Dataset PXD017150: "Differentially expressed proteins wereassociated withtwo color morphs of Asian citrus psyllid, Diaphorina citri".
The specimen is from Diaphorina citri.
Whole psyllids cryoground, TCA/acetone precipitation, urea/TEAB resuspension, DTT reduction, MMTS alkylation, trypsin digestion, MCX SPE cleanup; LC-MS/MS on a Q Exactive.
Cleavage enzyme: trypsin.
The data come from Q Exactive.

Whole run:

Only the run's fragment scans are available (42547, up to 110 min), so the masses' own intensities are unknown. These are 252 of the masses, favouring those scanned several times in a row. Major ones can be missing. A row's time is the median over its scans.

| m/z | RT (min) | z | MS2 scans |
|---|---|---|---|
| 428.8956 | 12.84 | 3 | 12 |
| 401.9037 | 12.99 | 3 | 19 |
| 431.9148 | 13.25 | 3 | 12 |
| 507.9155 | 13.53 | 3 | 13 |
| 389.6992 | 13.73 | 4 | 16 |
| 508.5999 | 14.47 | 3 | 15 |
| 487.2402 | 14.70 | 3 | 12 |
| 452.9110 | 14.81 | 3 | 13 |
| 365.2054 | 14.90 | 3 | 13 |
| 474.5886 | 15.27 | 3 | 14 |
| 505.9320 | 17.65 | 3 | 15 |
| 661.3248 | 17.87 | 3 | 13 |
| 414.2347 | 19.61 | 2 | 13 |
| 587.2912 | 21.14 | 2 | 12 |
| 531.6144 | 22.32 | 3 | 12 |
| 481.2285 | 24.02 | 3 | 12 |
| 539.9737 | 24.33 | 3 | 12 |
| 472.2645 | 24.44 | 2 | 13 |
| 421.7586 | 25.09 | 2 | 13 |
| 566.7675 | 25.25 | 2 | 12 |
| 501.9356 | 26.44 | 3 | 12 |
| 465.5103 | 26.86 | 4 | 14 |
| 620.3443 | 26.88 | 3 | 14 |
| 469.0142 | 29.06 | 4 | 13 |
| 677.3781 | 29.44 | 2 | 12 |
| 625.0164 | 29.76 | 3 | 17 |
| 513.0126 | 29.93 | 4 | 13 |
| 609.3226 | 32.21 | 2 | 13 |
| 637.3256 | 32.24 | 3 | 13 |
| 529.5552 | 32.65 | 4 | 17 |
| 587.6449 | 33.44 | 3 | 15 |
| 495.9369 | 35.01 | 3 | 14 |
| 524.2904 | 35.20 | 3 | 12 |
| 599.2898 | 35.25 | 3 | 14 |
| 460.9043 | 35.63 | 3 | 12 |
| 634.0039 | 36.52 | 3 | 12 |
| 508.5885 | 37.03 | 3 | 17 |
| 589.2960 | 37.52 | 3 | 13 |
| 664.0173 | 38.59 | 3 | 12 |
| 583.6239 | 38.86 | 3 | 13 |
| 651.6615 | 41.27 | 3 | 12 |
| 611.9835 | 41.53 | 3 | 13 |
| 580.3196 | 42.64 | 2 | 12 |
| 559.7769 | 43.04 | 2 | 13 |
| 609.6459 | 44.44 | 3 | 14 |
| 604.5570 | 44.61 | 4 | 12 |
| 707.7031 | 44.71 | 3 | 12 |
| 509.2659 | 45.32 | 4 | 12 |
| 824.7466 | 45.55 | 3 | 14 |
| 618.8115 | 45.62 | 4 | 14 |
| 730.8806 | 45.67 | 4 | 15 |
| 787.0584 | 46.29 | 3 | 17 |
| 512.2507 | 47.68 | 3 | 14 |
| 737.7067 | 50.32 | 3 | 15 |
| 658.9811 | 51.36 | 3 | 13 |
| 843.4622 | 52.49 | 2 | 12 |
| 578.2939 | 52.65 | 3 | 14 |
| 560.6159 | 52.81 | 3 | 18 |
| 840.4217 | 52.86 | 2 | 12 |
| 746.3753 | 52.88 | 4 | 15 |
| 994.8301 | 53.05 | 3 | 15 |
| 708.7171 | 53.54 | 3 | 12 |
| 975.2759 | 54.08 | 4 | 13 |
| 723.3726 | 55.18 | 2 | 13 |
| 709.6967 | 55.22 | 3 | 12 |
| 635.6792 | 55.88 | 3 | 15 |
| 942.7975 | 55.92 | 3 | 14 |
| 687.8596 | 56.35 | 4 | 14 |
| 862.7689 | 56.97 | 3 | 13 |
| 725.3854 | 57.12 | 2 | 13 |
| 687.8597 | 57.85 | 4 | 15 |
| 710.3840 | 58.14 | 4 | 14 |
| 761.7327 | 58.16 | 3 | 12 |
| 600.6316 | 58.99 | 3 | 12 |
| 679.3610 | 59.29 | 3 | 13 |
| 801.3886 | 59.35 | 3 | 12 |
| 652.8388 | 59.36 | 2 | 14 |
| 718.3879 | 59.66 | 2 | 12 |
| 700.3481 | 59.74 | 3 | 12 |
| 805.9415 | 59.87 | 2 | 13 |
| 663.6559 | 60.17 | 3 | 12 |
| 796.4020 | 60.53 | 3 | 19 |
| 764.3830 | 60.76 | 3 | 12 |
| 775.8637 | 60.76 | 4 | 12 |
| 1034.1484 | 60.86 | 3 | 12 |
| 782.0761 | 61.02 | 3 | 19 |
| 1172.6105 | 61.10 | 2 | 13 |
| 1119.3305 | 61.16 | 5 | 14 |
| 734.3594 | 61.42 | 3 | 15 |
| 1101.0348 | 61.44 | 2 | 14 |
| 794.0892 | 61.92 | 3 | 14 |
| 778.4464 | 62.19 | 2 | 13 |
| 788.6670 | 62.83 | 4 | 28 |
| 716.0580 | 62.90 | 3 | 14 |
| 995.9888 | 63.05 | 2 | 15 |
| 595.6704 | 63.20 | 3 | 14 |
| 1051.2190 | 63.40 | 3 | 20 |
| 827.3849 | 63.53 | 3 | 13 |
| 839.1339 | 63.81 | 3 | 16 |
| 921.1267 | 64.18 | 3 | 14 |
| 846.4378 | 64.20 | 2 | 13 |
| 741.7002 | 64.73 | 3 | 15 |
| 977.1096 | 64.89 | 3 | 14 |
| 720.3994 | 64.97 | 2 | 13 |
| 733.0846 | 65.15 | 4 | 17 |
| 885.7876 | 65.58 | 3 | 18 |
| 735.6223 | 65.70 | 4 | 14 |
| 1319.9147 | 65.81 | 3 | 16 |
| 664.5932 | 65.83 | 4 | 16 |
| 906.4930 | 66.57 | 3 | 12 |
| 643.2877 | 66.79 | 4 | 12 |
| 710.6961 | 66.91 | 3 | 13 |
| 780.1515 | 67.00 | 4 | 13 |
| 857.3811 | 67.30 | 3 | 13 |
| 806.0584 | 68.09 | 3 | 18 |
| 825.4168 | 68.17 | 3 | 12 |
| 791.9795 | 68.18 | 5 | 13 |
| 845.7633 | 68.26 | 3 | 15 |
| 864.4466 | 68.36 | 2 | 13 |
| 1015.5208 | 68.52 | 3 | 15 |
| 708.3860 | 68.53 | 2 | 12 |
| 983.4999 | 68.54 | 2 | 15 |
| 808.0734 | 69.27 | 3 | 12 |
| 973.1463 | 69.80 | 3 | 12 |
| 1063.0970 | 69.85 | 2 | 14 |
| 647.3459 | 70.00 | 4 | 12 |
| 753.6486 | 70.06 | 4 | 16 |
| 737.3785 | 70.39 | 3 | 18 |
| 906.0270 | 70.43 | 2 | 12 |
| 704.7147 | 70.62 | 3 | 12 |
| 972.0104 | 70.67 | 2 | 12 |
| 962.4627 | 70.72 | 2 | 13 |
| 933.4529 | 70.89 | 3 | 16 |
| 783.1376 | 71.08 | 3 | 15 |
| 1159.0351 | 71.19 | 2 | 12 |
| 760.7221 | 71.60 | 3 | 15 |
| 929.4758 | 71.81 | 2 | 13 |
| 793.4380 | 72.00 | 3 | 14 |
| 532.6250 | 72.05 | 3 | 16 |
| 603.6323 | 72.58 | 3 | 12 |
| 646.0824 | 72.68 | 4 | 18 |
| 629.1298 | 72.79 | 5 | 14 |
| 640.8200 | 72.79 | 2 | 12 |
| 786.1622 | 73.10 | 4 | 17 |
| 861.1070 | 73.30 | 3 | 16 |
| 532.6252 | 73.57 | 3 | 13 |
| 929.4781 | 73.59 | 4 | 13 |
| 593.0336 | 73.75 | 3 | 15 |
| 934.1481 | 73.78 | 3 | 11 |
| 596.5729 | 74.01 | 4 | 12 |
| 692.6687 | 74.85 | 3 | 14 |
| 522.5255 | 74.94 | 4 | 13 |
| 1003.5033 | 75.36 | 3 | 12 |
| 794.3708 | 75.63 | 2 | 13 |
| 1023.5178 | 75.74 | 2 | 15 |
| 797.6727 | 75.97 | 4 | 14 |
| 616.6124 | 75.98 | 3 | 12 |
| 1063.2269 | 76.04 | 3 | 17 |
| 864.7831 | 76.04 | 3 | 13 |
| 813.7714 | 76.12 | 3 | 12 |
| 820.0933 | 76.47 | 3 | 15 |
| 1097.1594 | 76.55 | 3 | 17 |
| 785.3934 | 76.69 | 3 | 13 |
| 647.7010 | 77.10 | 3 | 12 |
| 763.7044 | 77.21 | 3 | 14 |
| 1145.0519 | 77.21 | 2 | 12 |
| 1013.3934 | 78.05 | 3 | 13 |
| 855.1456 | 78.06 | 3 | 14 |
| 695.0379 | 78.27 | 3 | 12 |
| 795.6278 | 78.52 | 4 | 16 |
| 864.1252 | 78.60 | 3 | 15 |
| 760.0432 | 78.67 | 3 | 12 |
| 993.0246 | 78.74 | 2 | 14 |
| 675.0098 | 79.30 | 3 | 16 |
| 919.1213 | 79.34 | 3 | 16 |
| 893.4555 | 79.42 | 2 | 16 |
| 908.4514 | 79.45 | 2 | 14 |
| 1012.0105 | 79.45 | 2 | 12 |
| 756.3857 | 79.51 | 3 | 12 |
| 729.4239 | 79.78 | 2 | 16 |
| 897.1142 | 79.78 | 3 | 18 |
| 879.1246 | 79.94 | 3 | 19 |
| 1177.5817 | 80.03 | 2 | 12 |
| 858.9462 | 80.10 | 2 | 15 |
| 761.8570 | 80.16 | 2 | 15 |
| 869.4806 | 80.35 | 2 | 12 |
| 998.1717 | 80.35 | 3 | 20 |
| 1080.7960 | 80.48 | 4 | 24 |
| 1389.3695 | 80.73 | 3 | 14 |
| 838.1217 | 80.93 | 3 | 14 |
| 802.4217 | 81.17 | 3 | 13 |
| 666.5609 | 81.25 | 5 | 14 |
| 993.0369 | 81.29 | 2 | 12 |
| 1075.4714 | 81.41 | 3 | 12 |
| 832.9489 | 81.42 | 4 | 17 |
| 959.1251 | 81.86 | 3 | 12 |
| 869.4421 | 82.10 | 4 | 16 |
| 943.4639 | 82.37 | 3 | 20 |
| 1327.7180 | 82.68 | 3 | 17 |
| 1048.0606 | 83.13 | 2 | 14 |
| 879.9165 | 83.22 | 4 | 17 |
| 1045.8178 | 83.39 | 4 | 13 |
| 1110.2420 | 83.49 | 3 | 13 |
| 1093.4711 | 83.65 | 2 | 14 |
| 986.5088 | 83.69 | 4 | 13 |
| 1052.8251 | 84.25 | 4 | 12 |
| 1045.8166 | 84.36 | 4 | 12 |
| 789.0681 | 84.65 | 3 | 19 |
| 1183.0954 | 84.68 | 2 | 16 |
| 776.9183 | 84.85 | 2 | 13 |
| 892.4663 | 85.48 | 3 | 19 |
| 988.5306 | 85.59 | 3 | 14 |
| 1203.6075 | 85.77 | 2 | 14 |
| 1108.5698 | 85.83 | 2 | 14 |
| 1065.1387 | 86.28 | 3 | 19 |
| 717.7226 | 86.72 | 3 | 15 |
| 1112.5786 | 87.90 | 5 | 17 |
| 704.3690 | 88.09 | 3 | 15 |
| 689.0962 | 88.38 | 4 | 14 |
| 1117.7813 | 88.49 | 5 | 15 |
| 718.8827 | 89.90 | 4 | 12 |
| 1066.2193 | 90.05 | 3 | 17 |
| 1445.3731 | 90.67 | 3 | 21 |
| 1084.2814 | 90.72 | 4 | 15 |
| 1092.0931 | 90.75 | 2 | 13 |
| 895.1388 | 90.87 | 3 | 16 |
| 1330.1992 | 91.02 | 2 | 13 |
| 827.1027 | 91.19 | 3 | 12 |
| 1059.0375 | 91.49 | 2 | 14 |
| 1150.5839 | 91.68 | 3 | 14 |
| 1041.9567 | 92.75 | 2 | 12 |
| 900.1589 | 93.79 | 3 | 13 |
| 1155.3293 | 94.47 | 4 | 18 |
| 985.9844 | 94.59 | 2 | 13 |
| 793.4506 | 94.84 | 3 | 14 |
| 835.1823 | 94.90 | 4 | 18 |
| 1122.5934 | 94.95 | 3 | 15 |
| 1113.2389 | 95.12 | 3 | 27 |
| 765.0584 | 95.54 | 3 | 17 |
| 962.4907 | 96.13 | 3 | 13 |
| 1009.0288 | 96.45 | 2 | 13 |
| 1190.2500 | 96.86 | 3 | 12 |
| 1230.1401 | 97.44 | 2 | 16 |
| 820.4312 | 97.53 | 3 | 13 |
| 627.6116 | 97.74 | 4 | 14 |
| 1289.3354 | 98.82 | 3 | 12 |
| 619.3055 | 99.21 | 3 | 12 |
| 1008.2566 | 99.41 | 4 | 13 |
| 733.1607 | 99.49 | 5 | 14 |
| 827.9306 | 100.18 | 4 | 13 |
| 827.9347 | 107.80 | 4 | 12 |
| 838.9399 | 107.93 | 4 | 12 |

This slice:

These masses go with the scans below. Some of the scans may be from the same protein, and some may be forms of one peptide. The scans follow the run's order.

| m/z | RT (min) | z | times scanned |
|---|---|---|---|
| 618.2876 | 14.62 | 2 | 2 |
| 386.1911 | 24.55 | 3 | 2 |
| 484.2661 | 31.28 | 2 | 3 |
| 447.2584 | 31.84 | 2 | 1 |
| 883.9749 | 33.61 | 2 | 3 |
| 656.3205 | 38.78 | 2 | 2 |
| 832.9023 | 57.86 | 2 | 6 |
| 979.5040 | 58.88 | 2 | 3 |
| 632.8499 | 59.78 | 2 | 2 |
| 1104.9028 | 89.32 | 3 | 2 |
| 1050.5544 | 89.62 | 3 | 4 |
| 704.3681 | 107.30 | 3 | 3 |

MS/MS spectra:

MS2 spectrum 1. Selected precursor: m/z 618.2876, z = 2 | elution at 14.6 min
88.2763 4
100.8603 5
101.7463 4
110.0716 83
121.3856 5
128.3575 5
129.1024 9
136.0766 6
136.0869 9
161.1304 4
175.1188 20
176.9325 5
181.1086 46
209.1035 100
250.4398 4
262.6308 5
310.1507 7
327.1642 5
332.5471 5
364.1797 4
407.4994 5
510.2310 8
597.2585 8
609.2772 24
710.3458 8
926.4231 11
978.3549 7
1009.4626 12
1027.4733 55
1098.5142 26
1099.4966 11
Match: HATSELSGYDR
Probability correct: 99%
Fragment annotation: 110.0716 [imm(H)] | 136.0766 [imm(Y)] | 175.1188 [y1] | 181.1086 [a2] | 209.1035 [b2] | 310.1507 [b3] | 510.2310 [y4] | 597.2585 [y5] | 609.2772 [prec-H2O++] | 710.3458 [y6] | 926.4231 [y8] | 1009.4626 [y9-H2O] | 1027.4733 [y9] | 1098.5142 [y10]

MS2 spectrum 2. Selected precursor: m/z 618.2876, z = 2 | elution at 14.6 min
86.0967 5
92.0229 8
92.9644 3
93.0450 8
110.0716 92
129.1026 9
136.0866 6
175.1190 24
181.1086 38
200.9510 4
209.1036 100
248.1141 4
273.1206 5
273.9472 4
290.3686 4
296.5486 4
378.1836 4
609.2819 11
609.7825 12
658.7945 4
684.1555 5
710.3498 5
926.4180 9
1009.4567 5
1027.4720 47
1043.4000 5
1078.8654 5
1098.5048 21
Same precursor as scan 1 and at about the same time. Recurring here: scan 1's b2, y1, y6, y8, y9 and y10.
Match: HATSELSGYDR
Probability correct: 99%
Fragment annotation: 86.0967 [imm(L/I)] | 110.0716 [imm(H)] | 175.1190 [y1] | 181.1086 [a2] | 209.1036 [b2] | 273.1206 [y2-NH3] | 609.2819 [prec-H2O++] | 609.7825 [prec-NH3++] | 710.3498 [y6] | 926.4180 [y8] | 1009.4567 [y9-H2O] | 1027.4720 [y9] | 1098.5048 [y10]

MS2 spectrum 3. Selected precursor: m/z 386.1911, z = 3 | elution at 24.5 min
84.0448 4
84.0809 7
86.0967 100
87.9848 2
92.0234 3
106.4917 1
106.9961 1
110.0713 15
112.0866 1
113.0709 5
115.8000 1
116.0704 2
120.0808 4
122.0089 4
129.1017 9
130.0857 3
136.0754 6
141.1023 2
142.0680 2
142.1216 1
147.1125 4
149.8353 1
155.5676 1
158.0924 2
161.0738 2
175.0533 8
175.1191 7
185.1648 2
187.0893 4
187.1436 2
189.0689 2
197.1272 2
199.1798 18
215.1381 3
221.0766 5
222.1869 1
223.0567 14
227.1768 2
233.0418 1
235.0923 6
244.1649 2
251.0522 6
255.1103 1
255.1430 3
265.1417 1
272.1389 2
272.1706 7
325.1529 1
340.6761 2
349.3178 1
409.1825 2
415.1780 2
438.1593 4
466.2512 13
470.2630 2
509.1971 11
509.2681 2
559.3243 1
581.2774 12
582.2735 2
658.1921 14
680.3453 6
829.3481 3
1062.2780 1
Match: LITC[Methylthio]VDGHPR
Probability correct: 99%
Fragment annotation: 86.0967 [imm(L/I)] | 110.0713 [imm(H)] | 112.0866 [imm(R-NH3)] | 158.0924 [y1-NH3] | 175.1191 [y1] | 187.1436 [int IT-CO] | 197.1272 [int IT-H2O] | 199.1798 [a2] | 215.1381 [int IT] | 223.0567 [int TC[Methylthio]-CO] | 227.1768 [b2] | 233.0418 [int TC[Methylthio]-H2O] | 251.0522 [int TC[Methylthio]] | 255.1430 [y2-NH3] | 272.1706 [y2] | 340.6761 [y6++] | 409.1825 [int VDGH] | 415.1780 [y7++] | 466.2512 [y4] | 581.2774 [y5] | 680.3453 [y6] | 829.3481 [y7]

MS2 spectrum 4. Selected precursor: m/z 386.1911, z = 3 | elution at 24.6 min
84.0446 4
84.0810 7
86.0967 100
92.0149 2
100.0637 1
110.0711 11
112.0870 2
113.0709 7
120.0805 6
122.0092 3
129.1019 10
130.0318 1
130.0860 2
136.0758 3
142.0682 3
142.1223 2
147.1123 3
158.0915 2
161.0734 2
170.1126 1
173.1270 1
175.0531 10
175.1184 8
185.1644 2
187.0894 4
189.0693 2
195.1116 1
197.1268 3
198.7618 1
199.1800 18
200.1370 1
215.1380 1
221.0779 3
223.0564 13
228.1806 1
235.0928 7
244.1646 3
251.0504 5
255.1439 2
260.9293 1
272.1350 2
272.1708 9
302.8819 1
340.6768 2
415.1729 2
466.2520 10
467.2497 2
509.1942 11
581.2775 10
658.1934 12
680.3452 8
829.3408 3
Same precursor as scan 3 and at about the same time. Shared peaks include that scan's y1, y2, y4, y5, y6, y6++, y7 and y7++.
Match: LITC[Methylthio]VDGHPR
Probability correct: 98%
Fragment annotation: 86.0967 [imm(L/I)] | 110.0711 [imm(H)] | 112.0870 [imm(R-NH3)] | 158.0915 [y1-NH3] | 175.1184 [y1] | 197.1268 [int IT-H2O] | 199.1800 [a2] | 215.1380 [int IT] | 223.0564 [int TC[Methylthio]-CO] | 251.0504 [int TC[Methylthio]] | 255.1439 [y2-NH3] | 272.1708 [y2] | 340.6768 [y6++] | 415.1729 [y7++] | 466.2520 [y4] | 581.2775 [y5] | 680.3452 [y6] | 829.3408 [y7]

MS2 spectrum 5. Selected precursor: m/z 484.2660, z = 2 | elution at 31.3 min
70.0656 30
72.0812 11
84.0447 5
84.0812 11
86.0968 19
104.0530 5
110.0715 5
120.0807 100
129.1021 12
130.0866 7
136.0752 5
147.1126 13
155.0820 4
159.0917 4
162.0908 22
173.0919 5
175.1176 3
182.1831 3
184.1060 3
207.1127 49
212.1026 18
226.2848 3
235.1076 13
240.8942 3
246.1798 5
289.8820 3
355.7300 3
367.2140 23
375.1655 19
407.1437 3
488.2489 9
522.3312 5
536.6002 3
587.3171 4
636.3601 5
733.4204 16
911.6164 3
Match: FSPNYIVK
Probability correct: 99%
Fragment annotation: 70.0656 [imm(P)] | 72.0812 [imm(V)] | 84.0812 [imm(K-NH3)] | 86.0968 [imm(L/I)] | 120.0807 [imm(F)] | 129.1021 [y1-H2O] | 130.0866 [y1-NH3] | 136.0752 [imm(Y)] | 147.1126 [y1] | 184.1060 [int PN-CO] | 207.1127 [a2] | 212.1026 [int PN] | 235.1076 [b2] | 246.1798 [y2] | 367.2140 [y6++] | 375.1655 [int PNY] | 488.2489 [int PNYI] | 522.3312 [y4] | 587.3171 [int PNYIV] | 636.3601 [y5] | 733.4204 [y6]

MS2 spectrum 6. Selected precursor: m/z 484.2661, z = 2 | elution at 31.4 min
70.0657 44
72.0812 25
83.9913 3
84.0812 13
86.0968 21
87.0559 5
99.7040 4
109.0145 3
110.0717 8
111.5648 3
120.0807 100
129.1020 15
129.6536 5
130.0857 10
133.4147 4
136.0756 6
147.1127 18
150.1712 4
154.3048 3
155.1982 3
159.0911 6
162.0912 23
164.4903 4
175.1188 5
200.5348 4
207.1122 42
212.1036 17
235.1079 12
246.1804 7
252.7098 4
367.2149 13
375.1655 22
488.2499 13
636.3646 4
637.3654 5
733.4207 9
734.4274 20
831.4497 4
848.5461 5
Same precursor as scan 5 and at about the same time. The peaks in common include that scan's b2, y1, y2, y5, y6 and y6++.
Match: FSPNYIVK
Probability correct: 90%
Fragment annotation: 70.0657 [imm(P)] | 72.0812 [imm(V)] | 84.0812 [imm(K-NH3)] | 86.0968 [imm(L/I)] | 87.0559 [imm(N)] | 120.0807 [imm(F)] | 129.1020 [y1-H2O] | 130.0857 [y1-NH3] | 136.0756 [imm(Y)] | 147.1127 [y1] | 207.1122 [a2] | 212.1036 [int PN] | 235.1079 [b2] | 246.1804 [y2] | 367.2149 [y6++] | 375.1655 [int PNY] | 488.2499 [int PNYI] | 636.3646 [y5] | 733.4207 [y6]

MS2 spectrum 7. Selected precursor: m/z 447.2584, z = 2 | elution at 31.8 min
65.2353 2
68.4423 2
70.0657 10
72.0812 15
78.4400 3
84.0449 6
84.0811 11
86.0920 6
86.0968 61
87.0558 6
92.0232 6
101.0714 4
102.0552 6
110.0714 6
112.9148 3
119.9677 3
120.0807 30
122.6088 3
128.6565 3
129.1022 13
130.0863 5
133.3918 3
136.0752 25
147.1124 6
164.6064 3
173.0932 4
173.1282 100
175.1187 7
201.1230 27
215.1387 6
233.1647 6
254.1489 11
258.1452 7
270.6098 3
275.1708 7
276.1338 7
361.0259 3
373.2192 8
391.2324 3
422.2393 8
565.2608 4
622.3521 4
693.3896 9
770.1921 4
Match: SLATVFQK
Probability correct: 99%
Fragment annotation: 72.0812 [imm(V)] | 84.0449 [imm(Q-NH3)] | 84.0811 [imm(K-NH3)] | 86.0968 [imm(L/I)] | 101.0714 [imm(Q)] | 120.0807 [imm(F)] | 129.1022 [y1-H2O] | 130.0863 [y1-NH3] | 147.1124 [y1] | 173.0932 [int AT] | 173.1282 [a2] | 201.1230 [b2] | 254.1489 [b3-H2O] | 258.1452 [y2-NH3] | 275.1708 [y2] | 276.1338 [int FQ] | 422.2393 [y3] | 622.3521 [y5] | 693.3896 [y6]

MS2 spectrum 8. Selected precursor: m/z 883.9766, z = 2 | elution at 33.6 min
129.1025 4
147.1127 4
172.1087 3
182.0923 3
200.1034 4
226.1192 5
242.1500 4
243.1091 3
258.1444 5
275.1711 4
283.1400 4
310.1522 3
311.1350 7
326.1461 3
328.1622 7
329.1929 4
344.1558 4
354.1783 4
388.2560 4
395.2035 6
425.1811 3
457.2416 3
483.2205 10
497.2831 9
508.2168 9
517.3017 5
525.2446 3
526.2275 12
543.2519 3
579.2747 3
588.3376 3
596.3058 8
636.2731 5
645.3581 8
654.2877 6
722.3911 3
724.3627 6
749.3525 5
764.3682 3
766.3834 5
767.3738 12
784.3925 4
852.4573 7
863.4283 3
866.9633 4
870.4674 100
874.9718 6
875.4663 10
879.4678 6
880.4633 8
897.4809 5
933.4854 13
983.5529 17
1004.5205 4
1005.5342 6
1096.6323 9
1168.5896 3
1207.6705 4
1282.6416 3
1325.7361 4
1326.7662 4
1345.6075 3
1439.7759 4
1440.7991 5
Match: QAQNTQLIPQGAEIQK
Probability correct: 99%
Fragment annotation: 129.1025 [y1-H2O] | 147.1127 [y1] | 172.1087 [a2] | 182.0923 [b2-H2O] | 200.1034 [b2] | 226.1192 [int PQ] | 242.1500 [int QL] | 243.1091 [int QN] | 258.1444 [y2-NH3] | 275.1711 [y2] | 283.1400 [int PQG] | 310.1522 [b3-H2O] | 311.1350 [b3-NH3] | 326.1461 [int QNT-H2O] | 328.1622 [b3] | 344.1558 [int QNT] | 354.1783 [int PQGA] | 388.2560 [y3] | 425.1811 [b4-NH3] | 457.2416 [int NTQL] | 483.2205 [int PQGAE] | 517.3017 [y4] | 525.2446 [b5-H2O] | 526.2275 [b5-NH3] | 543.2519 [b5] | 588.3376 [y5] | 596.3058 [int PQGAEI] | 645.3581 [y6] | 654.2877 [b6-NH3] | 766.3834 [b7-H2O] | 767.3738 [b7-NH3] | 784.3925 [b7] | 852.4573 [y8-H2O] | 870.4674 [y8] | 874.9718 [prec-H2O++] | 875.4663 [prec-NH3++] | 879.4678 [b8-H2O] | 880.4633 [b8-NH3] | 897.4809 [b8] | 983.5529 [y9] | 1096.6323 [y10] | 1207.6705 [y11-NH3] | 1325.7361 [y12] | 1439.7759 [y13]

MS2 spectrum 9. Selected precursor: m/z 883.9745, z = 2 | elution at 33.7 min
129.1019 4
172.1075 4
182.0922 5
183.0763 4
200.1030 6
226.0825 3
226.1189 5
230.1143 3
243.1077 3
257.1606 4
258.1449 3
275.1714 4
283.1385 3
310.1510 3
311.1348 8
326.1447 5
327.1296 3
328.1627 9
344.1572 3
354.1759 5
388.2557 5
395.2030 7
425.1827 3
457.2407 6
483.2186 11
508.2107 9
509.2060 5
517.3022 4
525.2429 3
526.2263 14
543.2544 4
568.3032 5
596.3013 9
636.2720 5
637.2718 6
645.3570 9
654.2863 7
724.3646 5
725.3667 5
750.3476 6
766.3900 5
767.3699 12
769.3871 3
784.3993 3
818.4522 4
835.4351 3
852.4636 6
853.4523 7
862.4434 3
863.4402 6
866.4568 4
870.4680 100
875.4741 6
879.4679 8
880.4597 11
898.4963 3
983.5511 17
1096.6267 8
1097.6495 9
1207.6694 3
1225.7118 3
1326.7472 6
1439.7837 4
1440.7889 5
Same precursor as scan 8 and at about the same time. Recurring here: that scan's y2, y3, y4, y6, y8, y9, y10 and y13.
Match: QAQNTQLIPQGAEIQK
Probability correct: 99%
Fragment annotation: 129.1019 [y1-H2O] | 172.1075 [a2] | 182.0922 [b2-H2O] | 183.0763 [b2-NH3] | 200.1030 [b2] | 226.1189 [int PQ] | 230.1143 [int TQ] | 243.1077 [int QN] | 257.1606 [y2-H2O] | 258.1449 [y2-NH3] | 275.1714 [y2] | 283.1385 [int PQG] | 310.1510 [b3-H2O] | 311.1348 [b3-NH3] | 326.1447 [int QNT-H2O] | 328.1627 [b3] | 344.1572 [int QNT] | 354.1759 [int PQGA] | 388.2557 [y3] | 425.1827 [b4-NH3] | 457.2407 [int NTQL] | 483.2186 [int PQGAE] | 517.3022 [y4] | 525.2429 [b5-H2O] | 526.2263 [b5-NH3] | 543.2544 [b5] | 596.3013 [int PQGAEI] | 645.3570 [y6] | 654.2863 [b6-NH3] | 766.3900 [b7-H2O] | 767.3699 [b7-NH3] | 784.3993 [b7] | 852.4636 [y8-H2O] | 870.4680 [y8] | 879.4679 [b8-H2O] | 880.4597 [b8-NH3] | 983.5511 [y9] | 1096.6267 [y10] | 1207.6694 [y11-NH3] | 1439.7837 [y13] | 1440.7889 [y13 isotope]

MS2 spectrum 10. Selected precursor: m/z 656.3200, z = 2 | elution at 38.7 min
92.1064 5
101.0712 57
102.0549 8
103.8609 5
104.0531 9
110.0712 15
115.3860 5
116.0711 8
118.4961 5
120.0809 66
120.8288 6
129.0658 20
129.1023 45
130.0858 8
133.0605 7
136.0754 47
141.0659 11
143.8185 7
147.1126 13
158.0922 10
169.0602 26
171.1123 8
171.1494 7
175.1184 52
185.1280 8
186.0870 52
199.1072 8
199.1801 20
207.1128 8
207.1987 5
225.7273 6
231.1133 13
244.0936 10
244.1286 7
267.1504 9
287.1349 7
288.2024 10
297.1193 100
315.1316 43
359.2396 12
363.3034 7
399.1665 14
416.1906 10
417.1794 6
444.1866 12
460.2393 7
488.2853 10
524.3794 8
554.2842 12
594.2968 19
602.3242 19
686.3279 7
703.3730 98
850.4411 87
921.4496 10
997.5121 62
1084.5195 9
Match: EGQFFTNEAIR
Probability correct: 99%
Fragment annotation: 101.0712 [imm(Q)] | 102.0549 [a1] | 120.0809 [imm(F)] | 158.0922 [y1-NH3] | 169.0602 [b2-H2O] | 175.1184 [y1] | 185.1280 [int AI] | 186.0870 [int GQ] | 244.0936 [int NE] | 287.1349 [a3] | 288.2024 [y2] | 297.1193 [b3-H2O] | 315.1316 [b3] | 359.2396 [y3] | 444.1866 [b4-H2O] | 488.2853 [y4] | 554.2842 [y9-H2O++] | 602.3242 [y5] | 703.3730 [y6] | 850.4411 [y7] | 997.5121 [y8]

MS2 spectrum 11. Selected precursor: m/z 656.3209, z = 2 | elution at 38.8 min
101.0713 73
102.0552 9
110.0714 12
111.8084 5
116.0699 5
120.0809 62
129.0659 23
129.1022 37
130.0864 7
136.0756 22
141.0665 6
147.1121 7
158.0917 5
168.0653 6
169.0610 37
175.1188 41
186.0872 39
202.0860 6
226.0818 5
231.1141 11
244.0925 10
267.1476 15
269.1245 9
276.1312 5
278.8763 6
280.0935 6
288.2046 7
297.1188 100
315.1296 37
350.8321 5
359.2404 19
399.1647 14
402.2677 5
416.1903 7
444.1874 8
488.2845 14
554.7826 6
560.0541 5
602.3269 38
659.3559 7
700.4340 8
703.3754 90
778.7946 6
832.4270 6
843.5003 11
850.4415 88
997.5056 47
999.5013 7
The same precursor as scan 10 and at about the same time. Recurring here: scan 10's y1, y2, y3, y4, y5, y6, y7 and y8.
Match: EGQFFTNEAIR
Probability correct: 99%
Fragment annotation: 101.0713 [imm(Q)] | 102.0552 [a1] | 120.0809 [imm(F)] | 158.0917 [y1-NH3] | 169.0610 [b2-H2O] | 175.1188 [y1] | 186.0872 [int GQ] | 226.0818 [int NE-H2O] | 244.0925 [int NE] | 288.2046 [y2] | 297.1188 [b3-H2O] | 315.1296 [b3] | 359.2404 [y3] | 444.1874 [b4-H2O] | 488.2845 [y4] | 554.7826 [y9-NH3++] | 602.3269 [y5] | 703.3754 [y6] | 832.4270 [y7-H2O] | 850.4415 [y7] | 997.5056 [y8]

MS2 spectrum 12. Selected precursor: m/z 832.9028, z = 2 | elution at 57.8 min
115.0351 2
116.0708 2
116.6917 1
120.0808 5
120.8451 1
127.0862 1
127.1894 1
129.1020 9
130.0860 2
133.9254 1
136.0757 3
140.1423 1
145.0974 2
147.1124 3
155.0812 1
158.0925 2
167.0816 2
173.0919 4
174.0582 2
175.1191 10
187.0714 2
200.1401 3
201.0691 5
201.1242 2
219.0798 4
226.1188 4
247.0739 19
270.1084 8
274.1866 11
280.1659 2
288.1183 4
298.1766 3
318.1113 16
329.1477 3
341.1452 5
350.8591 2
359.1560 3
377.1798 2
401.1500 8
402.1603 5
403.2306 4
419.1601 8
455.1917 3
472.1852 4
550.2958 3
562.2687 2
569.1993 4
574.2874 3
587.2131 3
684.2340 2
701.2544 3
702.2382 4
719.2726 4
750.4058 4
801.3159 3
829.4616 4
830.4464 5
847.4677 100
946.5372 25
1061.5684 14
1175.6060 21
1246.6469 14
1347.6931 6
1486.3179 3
Match: MDATANDVPSLFEVR
Probability correct: 99%
Fragment annotation: 120.0808 [imm(F)] | 145.0974 [int AT-CO] | 155.0812 [int AT-H2O] | 158.0925 [y1-NH3] | 173.0919 [int AT] | 175.1191 [y1] | 187.0714 [int DA] | 201.1242 [int SL] | 219.0798 [a2] | 247.0739 [b2] | 270.1084 [int DAT-H2O] | 274.1866 [y2] | 280.1659 [int PSL-H2O] | 288.1183 [int DAT] | 298.1766 [int PSL] | 318.1113 [b3] | 329.1477 [int NDV] | 359.1560 [int DATA] | 401.1500 [b4-H2O] | 402.1603 [int TAND] | 403.2306 [y3] | 419.1601 [b4] | 472.1852 [b5-H2O] | 550.2958 [y4] | 574.2874 [int PSLFE] | 587.2131 [b6-NH3] | 701.2544 [b7-H2O] | 702.2382 [b7-NH3] | 719.2726 [b7] | 750.4058 [y6] | 801.3159 [b8-NH3] | 829.4616 [y7-H2O] | 830.4464 [y7-NH3] | 847.4677 [y7] | 946.5372 [y8] | 1061.5684 [y9] | 1175.6060 [y10] | 1246.6469 [y11] | 1347.6931 [y12]

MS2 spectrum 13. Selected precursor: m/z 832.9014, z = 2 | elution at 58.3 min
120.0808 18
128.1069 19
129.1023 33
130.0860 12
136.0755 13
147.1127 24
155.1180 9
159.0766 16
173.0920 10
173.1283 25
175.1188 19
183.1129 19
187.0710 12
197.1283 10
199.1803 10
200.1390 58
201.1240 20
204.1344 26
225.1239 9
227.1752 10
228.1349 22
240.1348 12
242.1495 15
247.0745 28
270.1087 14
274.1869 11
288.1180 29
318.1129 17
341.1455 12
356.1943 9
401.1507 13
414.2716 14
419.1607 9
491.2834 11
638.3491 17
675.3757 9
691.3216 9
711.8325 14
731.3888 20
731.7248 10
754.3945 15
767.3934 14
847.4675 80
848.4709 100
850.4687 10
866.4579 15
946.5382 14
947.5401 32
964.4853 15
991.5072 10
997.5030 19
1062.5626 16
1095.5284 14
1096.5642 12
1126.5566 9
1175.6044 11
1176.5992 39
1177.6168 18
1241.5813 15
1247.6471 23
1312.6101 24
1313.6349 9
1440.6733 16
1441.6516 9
The same precursor as scan 12 and at about the same time. Recurring here: scan 12's b2, b3, b4, y1, y2, y7, y8 and y10.
Match: MDATANDVPSLFEVR
Probability correct: 99%
Fragment annotation: 120.0808 [imm(F)] | 175.1188 [y1] | 247.0745 [b2] | 274.1869 [y2] | 318.1129 [b3] | 401.1507 [b4-H2O] | 419.1607 [b4] | 847.4675 [y7] | 946.5382 [y8] | 1175.6044 [y10]

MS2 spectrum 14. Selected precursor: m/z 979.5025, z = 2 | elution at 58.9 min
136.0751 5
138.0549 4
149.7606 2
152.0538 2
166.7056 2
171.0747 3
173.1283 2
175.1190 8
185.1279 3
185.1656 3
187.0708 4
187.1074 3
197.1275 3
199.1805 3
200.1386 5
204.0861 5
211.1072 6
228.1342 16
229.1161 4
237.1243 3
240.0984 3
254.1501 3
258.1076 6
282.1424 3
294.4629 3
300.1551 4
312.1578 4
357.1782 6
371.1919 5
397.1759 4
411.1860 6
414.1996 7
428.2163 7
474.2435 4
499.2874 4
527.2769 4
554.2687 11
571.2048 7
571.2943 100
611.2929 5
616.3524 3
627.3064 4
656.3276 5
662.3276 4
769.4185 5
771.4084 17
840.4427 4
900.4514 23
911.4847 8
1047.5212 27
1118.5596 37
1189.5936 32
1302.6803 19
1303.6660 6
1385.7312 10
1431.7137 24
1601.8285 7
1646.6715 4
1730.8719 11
Match: VQEGIELAAFESIPGNQR
Probability correct: 99%
Fragment annotation: 175.1190 [y1] | 185.1279 [int LA] | 187.0708 [int EG] | 200.1386 [a2] | 211.1072 [b2-NH3] | 228.1342 [b2] | 240.0984 [int QE-H2O] | 258.1076 [int QE] | 282.1424 [int EGI-H2O] | 300.1551 [int EGI] | 357.1782 [b3] | 397.1759 [b4-NH3] | 414.1996 [b4] | 428.2163 [int QEGI] | 474.2435 [y4] | 499.2874 [a5] | 527.2769 [b5] | 554.2687 [y5-NH3] | 571.2943 [y5] | 656.3276 [b6] | 769.4185 [b7] | 771.4084 [y7] | 840.4427 [b8] | 900.4514 [y8] | 911.4847 [b9] | 1047.5212 [y9] | 1118.5596 [y10] | 1189.5936 [y11] | 1302.6803 [y12] | 1431.7137 [y13] | 1601.8285 [y15] | 1730.8719 [y16]

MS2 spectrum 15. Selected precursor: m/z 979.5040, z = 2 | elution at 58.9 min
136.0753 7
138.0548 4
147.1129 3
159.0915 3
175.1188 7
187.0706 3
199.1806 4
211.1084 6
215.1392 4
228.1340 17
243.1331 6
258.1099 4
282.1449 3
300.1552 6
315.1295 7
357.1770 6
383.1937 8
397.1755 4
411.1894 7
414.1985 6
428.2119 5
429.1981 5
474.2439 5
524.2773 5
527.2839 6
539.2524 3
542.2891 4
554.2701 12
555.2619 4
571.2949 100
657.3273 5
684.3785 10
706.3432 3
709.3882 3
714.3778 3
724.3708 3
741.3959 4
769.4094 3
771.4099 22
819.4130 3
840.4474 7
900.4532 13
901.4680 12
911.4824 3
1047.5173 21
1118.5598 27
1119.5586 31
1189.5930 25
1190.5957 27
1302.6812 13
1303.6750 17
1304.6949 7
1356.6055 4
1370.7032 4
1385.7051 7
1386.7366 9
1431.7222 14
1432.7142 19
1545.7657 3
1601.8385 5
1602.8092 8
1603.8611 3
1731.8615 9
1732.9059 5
The same precursor as scan 14 and at about the same time. The peaks in common include scan 14's y7, y8, y9, y10, y11, y12, y13 and y15.
Match: VQEGIELAAFESIPGNQR
Probability correct: 99%
Fragment annotation: 175.1188 [y1] | 187.0706 [int EG] | 211.1084 [b2-NH3] | 215.1392 [int IE-CO] | 228.1340 [b2] | 243.1331 [int IE] | 258.1099 [int QE] | 282.1449 [int EGI-H2O] | 300.1552 [int EGI] | 315.1295 [int QEG] | 357.1770 [b3] | 397.1755 [b4-NH3] | 414.1985 [b4] | 428.2119 [int QEGI] | 429.1981 [int EGIE] | 474.2439 [y4] | 527.2839 [b5] | 554.2701 [y5-NH3] | 571.2949 [y5] | 684.3785 [y6] | 769.4094 [b7] | 771.4099 [y7] | 840.4474 [b8] | 900.4532 [y8] | 911.4824 [b9] | 1047.5173 [y9] | 1118.5598 [y10] | 1119.5586 [y10 isotope] | 1189.5930 [y11] | 1190.5957 [y11 isotope] | 1302.6812 [y12] | 1303.6750 [y12 isotope] | 1431.7222 [y13] | 1432.7142 [y13 isotope] | 1601.8385 [y15]

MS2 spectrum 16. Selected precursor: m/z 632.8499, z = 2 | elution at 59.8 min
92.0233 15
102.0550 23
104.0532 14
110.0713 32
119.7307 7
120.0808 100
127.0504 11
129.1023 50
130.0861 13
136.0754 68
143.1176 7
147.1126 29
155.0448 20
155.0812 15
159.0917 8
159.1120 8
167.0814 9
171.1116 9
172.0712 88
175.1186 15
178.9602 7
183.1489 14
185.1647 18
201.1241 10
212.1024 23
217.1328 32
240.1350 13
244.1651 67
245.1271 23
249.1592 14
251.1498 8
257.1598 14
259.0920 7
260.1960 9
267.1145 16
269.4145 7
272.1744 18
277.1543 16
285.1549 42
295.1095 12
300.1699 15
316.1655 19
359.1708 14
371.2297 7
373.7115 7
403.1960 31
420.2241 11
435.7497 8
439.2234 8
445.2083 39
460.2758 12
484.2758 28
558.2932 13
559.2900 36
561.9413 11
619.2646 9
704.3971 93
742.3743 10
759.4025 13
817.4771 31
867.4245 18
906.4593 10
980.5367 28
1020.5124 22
Match: GNLYIPFAEIK
Probability correct: 99%
Fragment annotation: 102.0550 [imm(E)] | 120.0808 [imm(F)] | 129.1023 [y1-H2O] | 130.0861 [y1-NH3] | 136.0754 [imm(Y)] | 147.1126 [y1] | 155.0448 [b2-NH3] | 172.0712 [b2] | 257.1598 [a3] | 260.1960 [y2] | 285.1549 [b3] | 316.1655 [int PFA] | 371.2297 [y3-H2O] | 445.2083 [int PFAE] | 460.2758 [y4] | 558.2932 [int PFAEI] | 704.3971 [y6] | 817.4771 [y7] | 980.5367 [y8]

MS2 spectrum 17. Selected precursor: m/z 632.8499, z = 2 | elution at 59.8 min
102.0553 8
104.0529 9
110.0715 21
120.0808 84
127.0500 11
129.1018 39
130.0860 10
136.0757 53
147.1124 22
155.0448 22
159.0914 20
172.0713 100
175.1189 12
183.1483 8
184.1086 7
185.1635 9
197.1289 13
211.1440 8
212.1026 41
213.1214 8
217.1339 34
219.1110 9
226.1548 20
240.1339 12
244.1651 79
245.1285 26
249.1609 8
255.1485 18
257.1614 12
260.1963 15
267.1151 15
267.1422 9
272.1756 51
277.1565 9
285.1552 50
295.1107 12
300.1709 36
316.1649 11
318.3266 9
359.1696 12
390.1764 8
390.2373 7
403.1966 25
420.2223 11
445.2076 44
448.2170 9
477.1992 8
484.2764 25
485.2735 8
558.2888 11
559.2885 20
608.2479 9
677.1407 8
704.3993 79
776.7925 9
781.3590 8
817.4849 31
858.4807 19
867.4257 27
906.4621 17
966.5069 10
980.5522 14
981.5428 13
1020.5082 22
The same precursor as scan 16 and at about the same time. The peaks in common include that scan's b2, b3, y1, y2, y6, y7 and y8.
Match: GNLYIPFAEIK
Probability correct: 99%
Fragment annotation: 102.0553 [imm(E)] | 120.0808 [imm(F)] | 129.1018 [y1-H2O] | 130.0860 [y1-NH3] | 136.0757 [imm(Y)] | 147.1124 [y1] | 155.0448 [b2-NH3] | 172.0713 [b2] | 257.1614 [a3] | 260.1963 [y2] | 267.1422 [b3-H2O] | 285.1552 [b3] | 316.1649 [int PFA] | 390.2373 [int LYI] | 420.2223 [a4] | 445.2076 [int PFAE] | 448.2170 [b4] | 558.2888 [int PFAEI] | 704.3993 [y6] | 817.4849 [y7] | 980.5522 [y8]

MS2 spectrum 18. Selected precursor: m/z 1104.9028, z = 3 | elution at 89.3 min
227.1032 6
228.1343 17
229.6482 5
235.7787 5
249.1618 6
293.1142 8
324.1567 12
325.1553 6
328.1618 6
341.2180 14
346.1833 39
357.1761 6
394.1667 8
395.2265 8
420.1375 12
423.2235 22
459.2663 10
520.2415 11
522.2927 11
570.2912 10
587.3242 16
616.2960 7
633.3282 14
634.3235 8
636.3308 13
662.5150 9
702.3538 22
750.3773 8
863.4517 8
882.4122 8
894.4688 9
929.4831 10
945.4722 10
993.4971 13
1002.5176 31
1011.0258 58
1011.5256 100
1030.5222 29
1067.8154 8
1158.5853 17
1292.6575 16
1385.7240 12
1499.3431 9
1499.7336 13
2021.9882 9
Match: INLYEIFGDQVPPEVVNNLQTQVDQIGRN
Probability correct: 99%
Fragment annotation: 227.1032 [int PE] | 228.1343 [b2] | 293.1142 [int YE] | 324.1567 [int PPE] | 328.1618 [int VNN] | 341.2180 [b3] | 346.1833 [y3] | 357.1761 [int DQI] | 423.2235 [int VPPE] | 459.2663 [y4] | 520.2415 [int NLYE] | 522.2927 [int PPEVV] | 570.2912 [y5-NH3] | 587.3242 [y5] | 616.2960 [b5-NH3] | 633.3282 [b5] | 636.3308 [y11++] | 702.3538 [y6] | 750.3773 [y13++] | 929.4831 [y8] | 1002.5176 [y18-NH3++] | 1011.0258 [y18++] | 1011.5256 [y18++ isotope] | 1030.5222 [y9] | 1158.5853 [y10] | 1292.6575 [b11] | 1385.7240 [y12] | 1499.7336 [y13]

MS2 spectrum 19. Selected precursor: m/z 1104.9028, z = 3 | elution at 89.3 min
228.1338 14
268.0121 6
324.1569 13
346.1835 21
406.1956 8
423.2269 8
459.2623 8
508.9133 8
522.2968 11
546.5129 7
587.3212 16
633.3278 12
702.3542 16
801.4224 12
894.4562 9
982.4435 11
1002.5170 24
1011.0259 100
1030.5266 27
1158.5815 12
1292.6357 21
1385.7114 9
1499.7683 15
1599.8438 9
Same precursor as scan 18 and at about the same time. Shared peaks include that scan's y3, y4, y5, y6, y9, y10, y12 and y18++.
Match: INLYEIFGDQVPPEVVNNLQTQVDQIGRN
Probability correct: 90%
Fragment annotation: 228.1338 [b2] | 324.1569 [int PPE] | 346.1835 [y3] | 406.1956 [int LYE] | 423.2269 [int VPPE] | 459.2623 [y4] | 587.3212 [y5] | 633.3278 [b5] | 702.3542 [y6] | 801.4224 [y7] | 1002.5170 [y18-NH3++] | 1011.0259 [y18++] | 1030.5266 [y9] | 1158.5815 [y10] | 1292.6357 [b11] | 1385.7114 [y12] | 1499.7683 [y13]

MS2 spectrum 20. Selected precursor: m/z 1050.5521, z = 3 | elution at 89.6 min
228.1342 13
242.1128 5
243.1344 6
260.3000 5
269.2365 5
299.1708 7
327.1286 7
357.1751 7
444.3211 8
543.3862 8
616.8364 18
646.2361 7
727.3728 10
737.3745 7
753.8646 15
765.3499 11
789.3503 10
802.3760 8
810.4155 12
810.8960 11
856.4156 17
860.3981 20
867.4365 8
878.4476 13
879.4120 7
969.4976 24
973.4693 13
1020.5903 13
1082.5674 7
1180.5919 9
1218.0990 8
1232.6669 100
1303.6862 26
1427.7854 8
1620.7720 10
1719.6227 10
Match: no peptide assigned

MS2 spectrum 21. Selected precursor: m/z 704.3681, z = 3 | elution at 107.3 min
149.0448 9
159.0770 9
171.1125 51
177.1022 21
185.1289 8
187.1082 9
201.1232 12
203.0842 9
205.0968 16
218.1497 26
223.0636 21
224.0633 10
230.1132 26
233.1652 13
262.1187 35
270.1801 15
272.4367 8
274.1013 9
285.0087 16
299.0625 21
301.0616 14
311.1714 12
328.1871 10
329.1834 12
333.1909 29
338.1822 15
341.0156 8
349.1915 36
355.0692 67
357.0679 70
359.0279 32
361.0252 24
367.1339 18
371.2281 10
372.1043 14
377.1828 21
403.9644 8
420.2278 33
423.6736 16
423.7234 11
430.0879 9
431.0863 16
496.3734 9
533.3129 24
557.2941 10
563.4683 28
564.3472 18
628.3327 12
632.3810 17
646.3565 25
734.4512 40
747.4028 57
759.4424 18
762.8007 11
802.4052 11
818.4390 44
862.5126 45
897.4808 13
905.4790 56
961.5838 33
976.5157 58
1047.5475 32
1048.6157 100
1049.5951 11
Match: unidentified

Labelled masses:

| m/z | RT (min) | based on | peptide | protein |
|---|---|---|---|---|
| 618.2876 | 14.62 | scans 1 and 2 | HATSELSGYDR | Probable protein disulfide-isomerase ER-60 (A0A1S3D1C2) |
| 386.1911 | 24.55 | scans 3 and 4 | LITC[Methylthio]VDGHPR | Protein obstructor-E-like (A0A3Q0J1Q6) |
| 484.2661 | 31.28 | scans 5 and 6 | FSPNYIVK | Cysteine proteinase COT44-like (A0A1S3CWP8) |
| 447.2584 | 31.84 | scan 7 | SLATVFQK | acetyl-CoA C-acetyltransferase (A0A1S4EDZ7) |
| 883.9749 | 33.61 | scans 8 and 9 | QAQNTQLIPQGAEIQK | Uncharacterized protein LOC103513825 isoform X1 (A0A1S3D966) |
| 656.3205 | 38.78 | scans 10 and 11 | EGQFFTNEAIR | Uncharacterized protein LOC103513825 isoform X1 (A0A1S3D966) |
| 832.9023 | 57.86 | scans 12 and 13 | MDATANDVPSLFEVR | Probable protein disulfide-isomerase ER-60 (A0A1S3D1C2) |
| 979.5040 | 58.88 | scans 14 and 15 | VQEGIELAAFESIPGNQR | Uncharacterized protein LOC103513825 isoform X1 (A0A1S3D966) |
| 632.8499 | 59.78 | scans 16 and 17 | GNLYIPFAEIK | Cysteine proteinase COT44-like (A0A1S3CWP8) |
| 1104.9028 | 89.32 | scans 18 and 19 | INLYEIFGDQVPPEVVNNLQTQVDQIGRN | Uncharacterized protein LOC103513825 isoform X1 (A0A1S3D966) |
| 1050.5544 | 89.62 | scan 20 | unknown | - |
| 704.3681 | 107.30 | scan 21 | unknown | - |

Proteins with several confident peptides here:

- Scans 1, 2, 12 and 13: 2 peptides of Probable protein disulfide-isomerase ER-60 (LOC103509302, A0A1S3D1C2). These scans cover residues 1-15 and 50-60 of its 69 residues.
- Scans 5, 6, 16 and 17: 2 peptides of Cysteine proteinase COT44-like (LOC103506723, A0A1S3CWP8). These scans cover residues 18-36 of its 159 residues.
- Scans 8, 9, 10, 11, 14, 15, 18 and 19: 4 peptides of Uncharacterized protein LOC103513825 isoform X1 (LOC103513825, A0A1S3D966). These scans cover residues 27-100 of its 100 residues.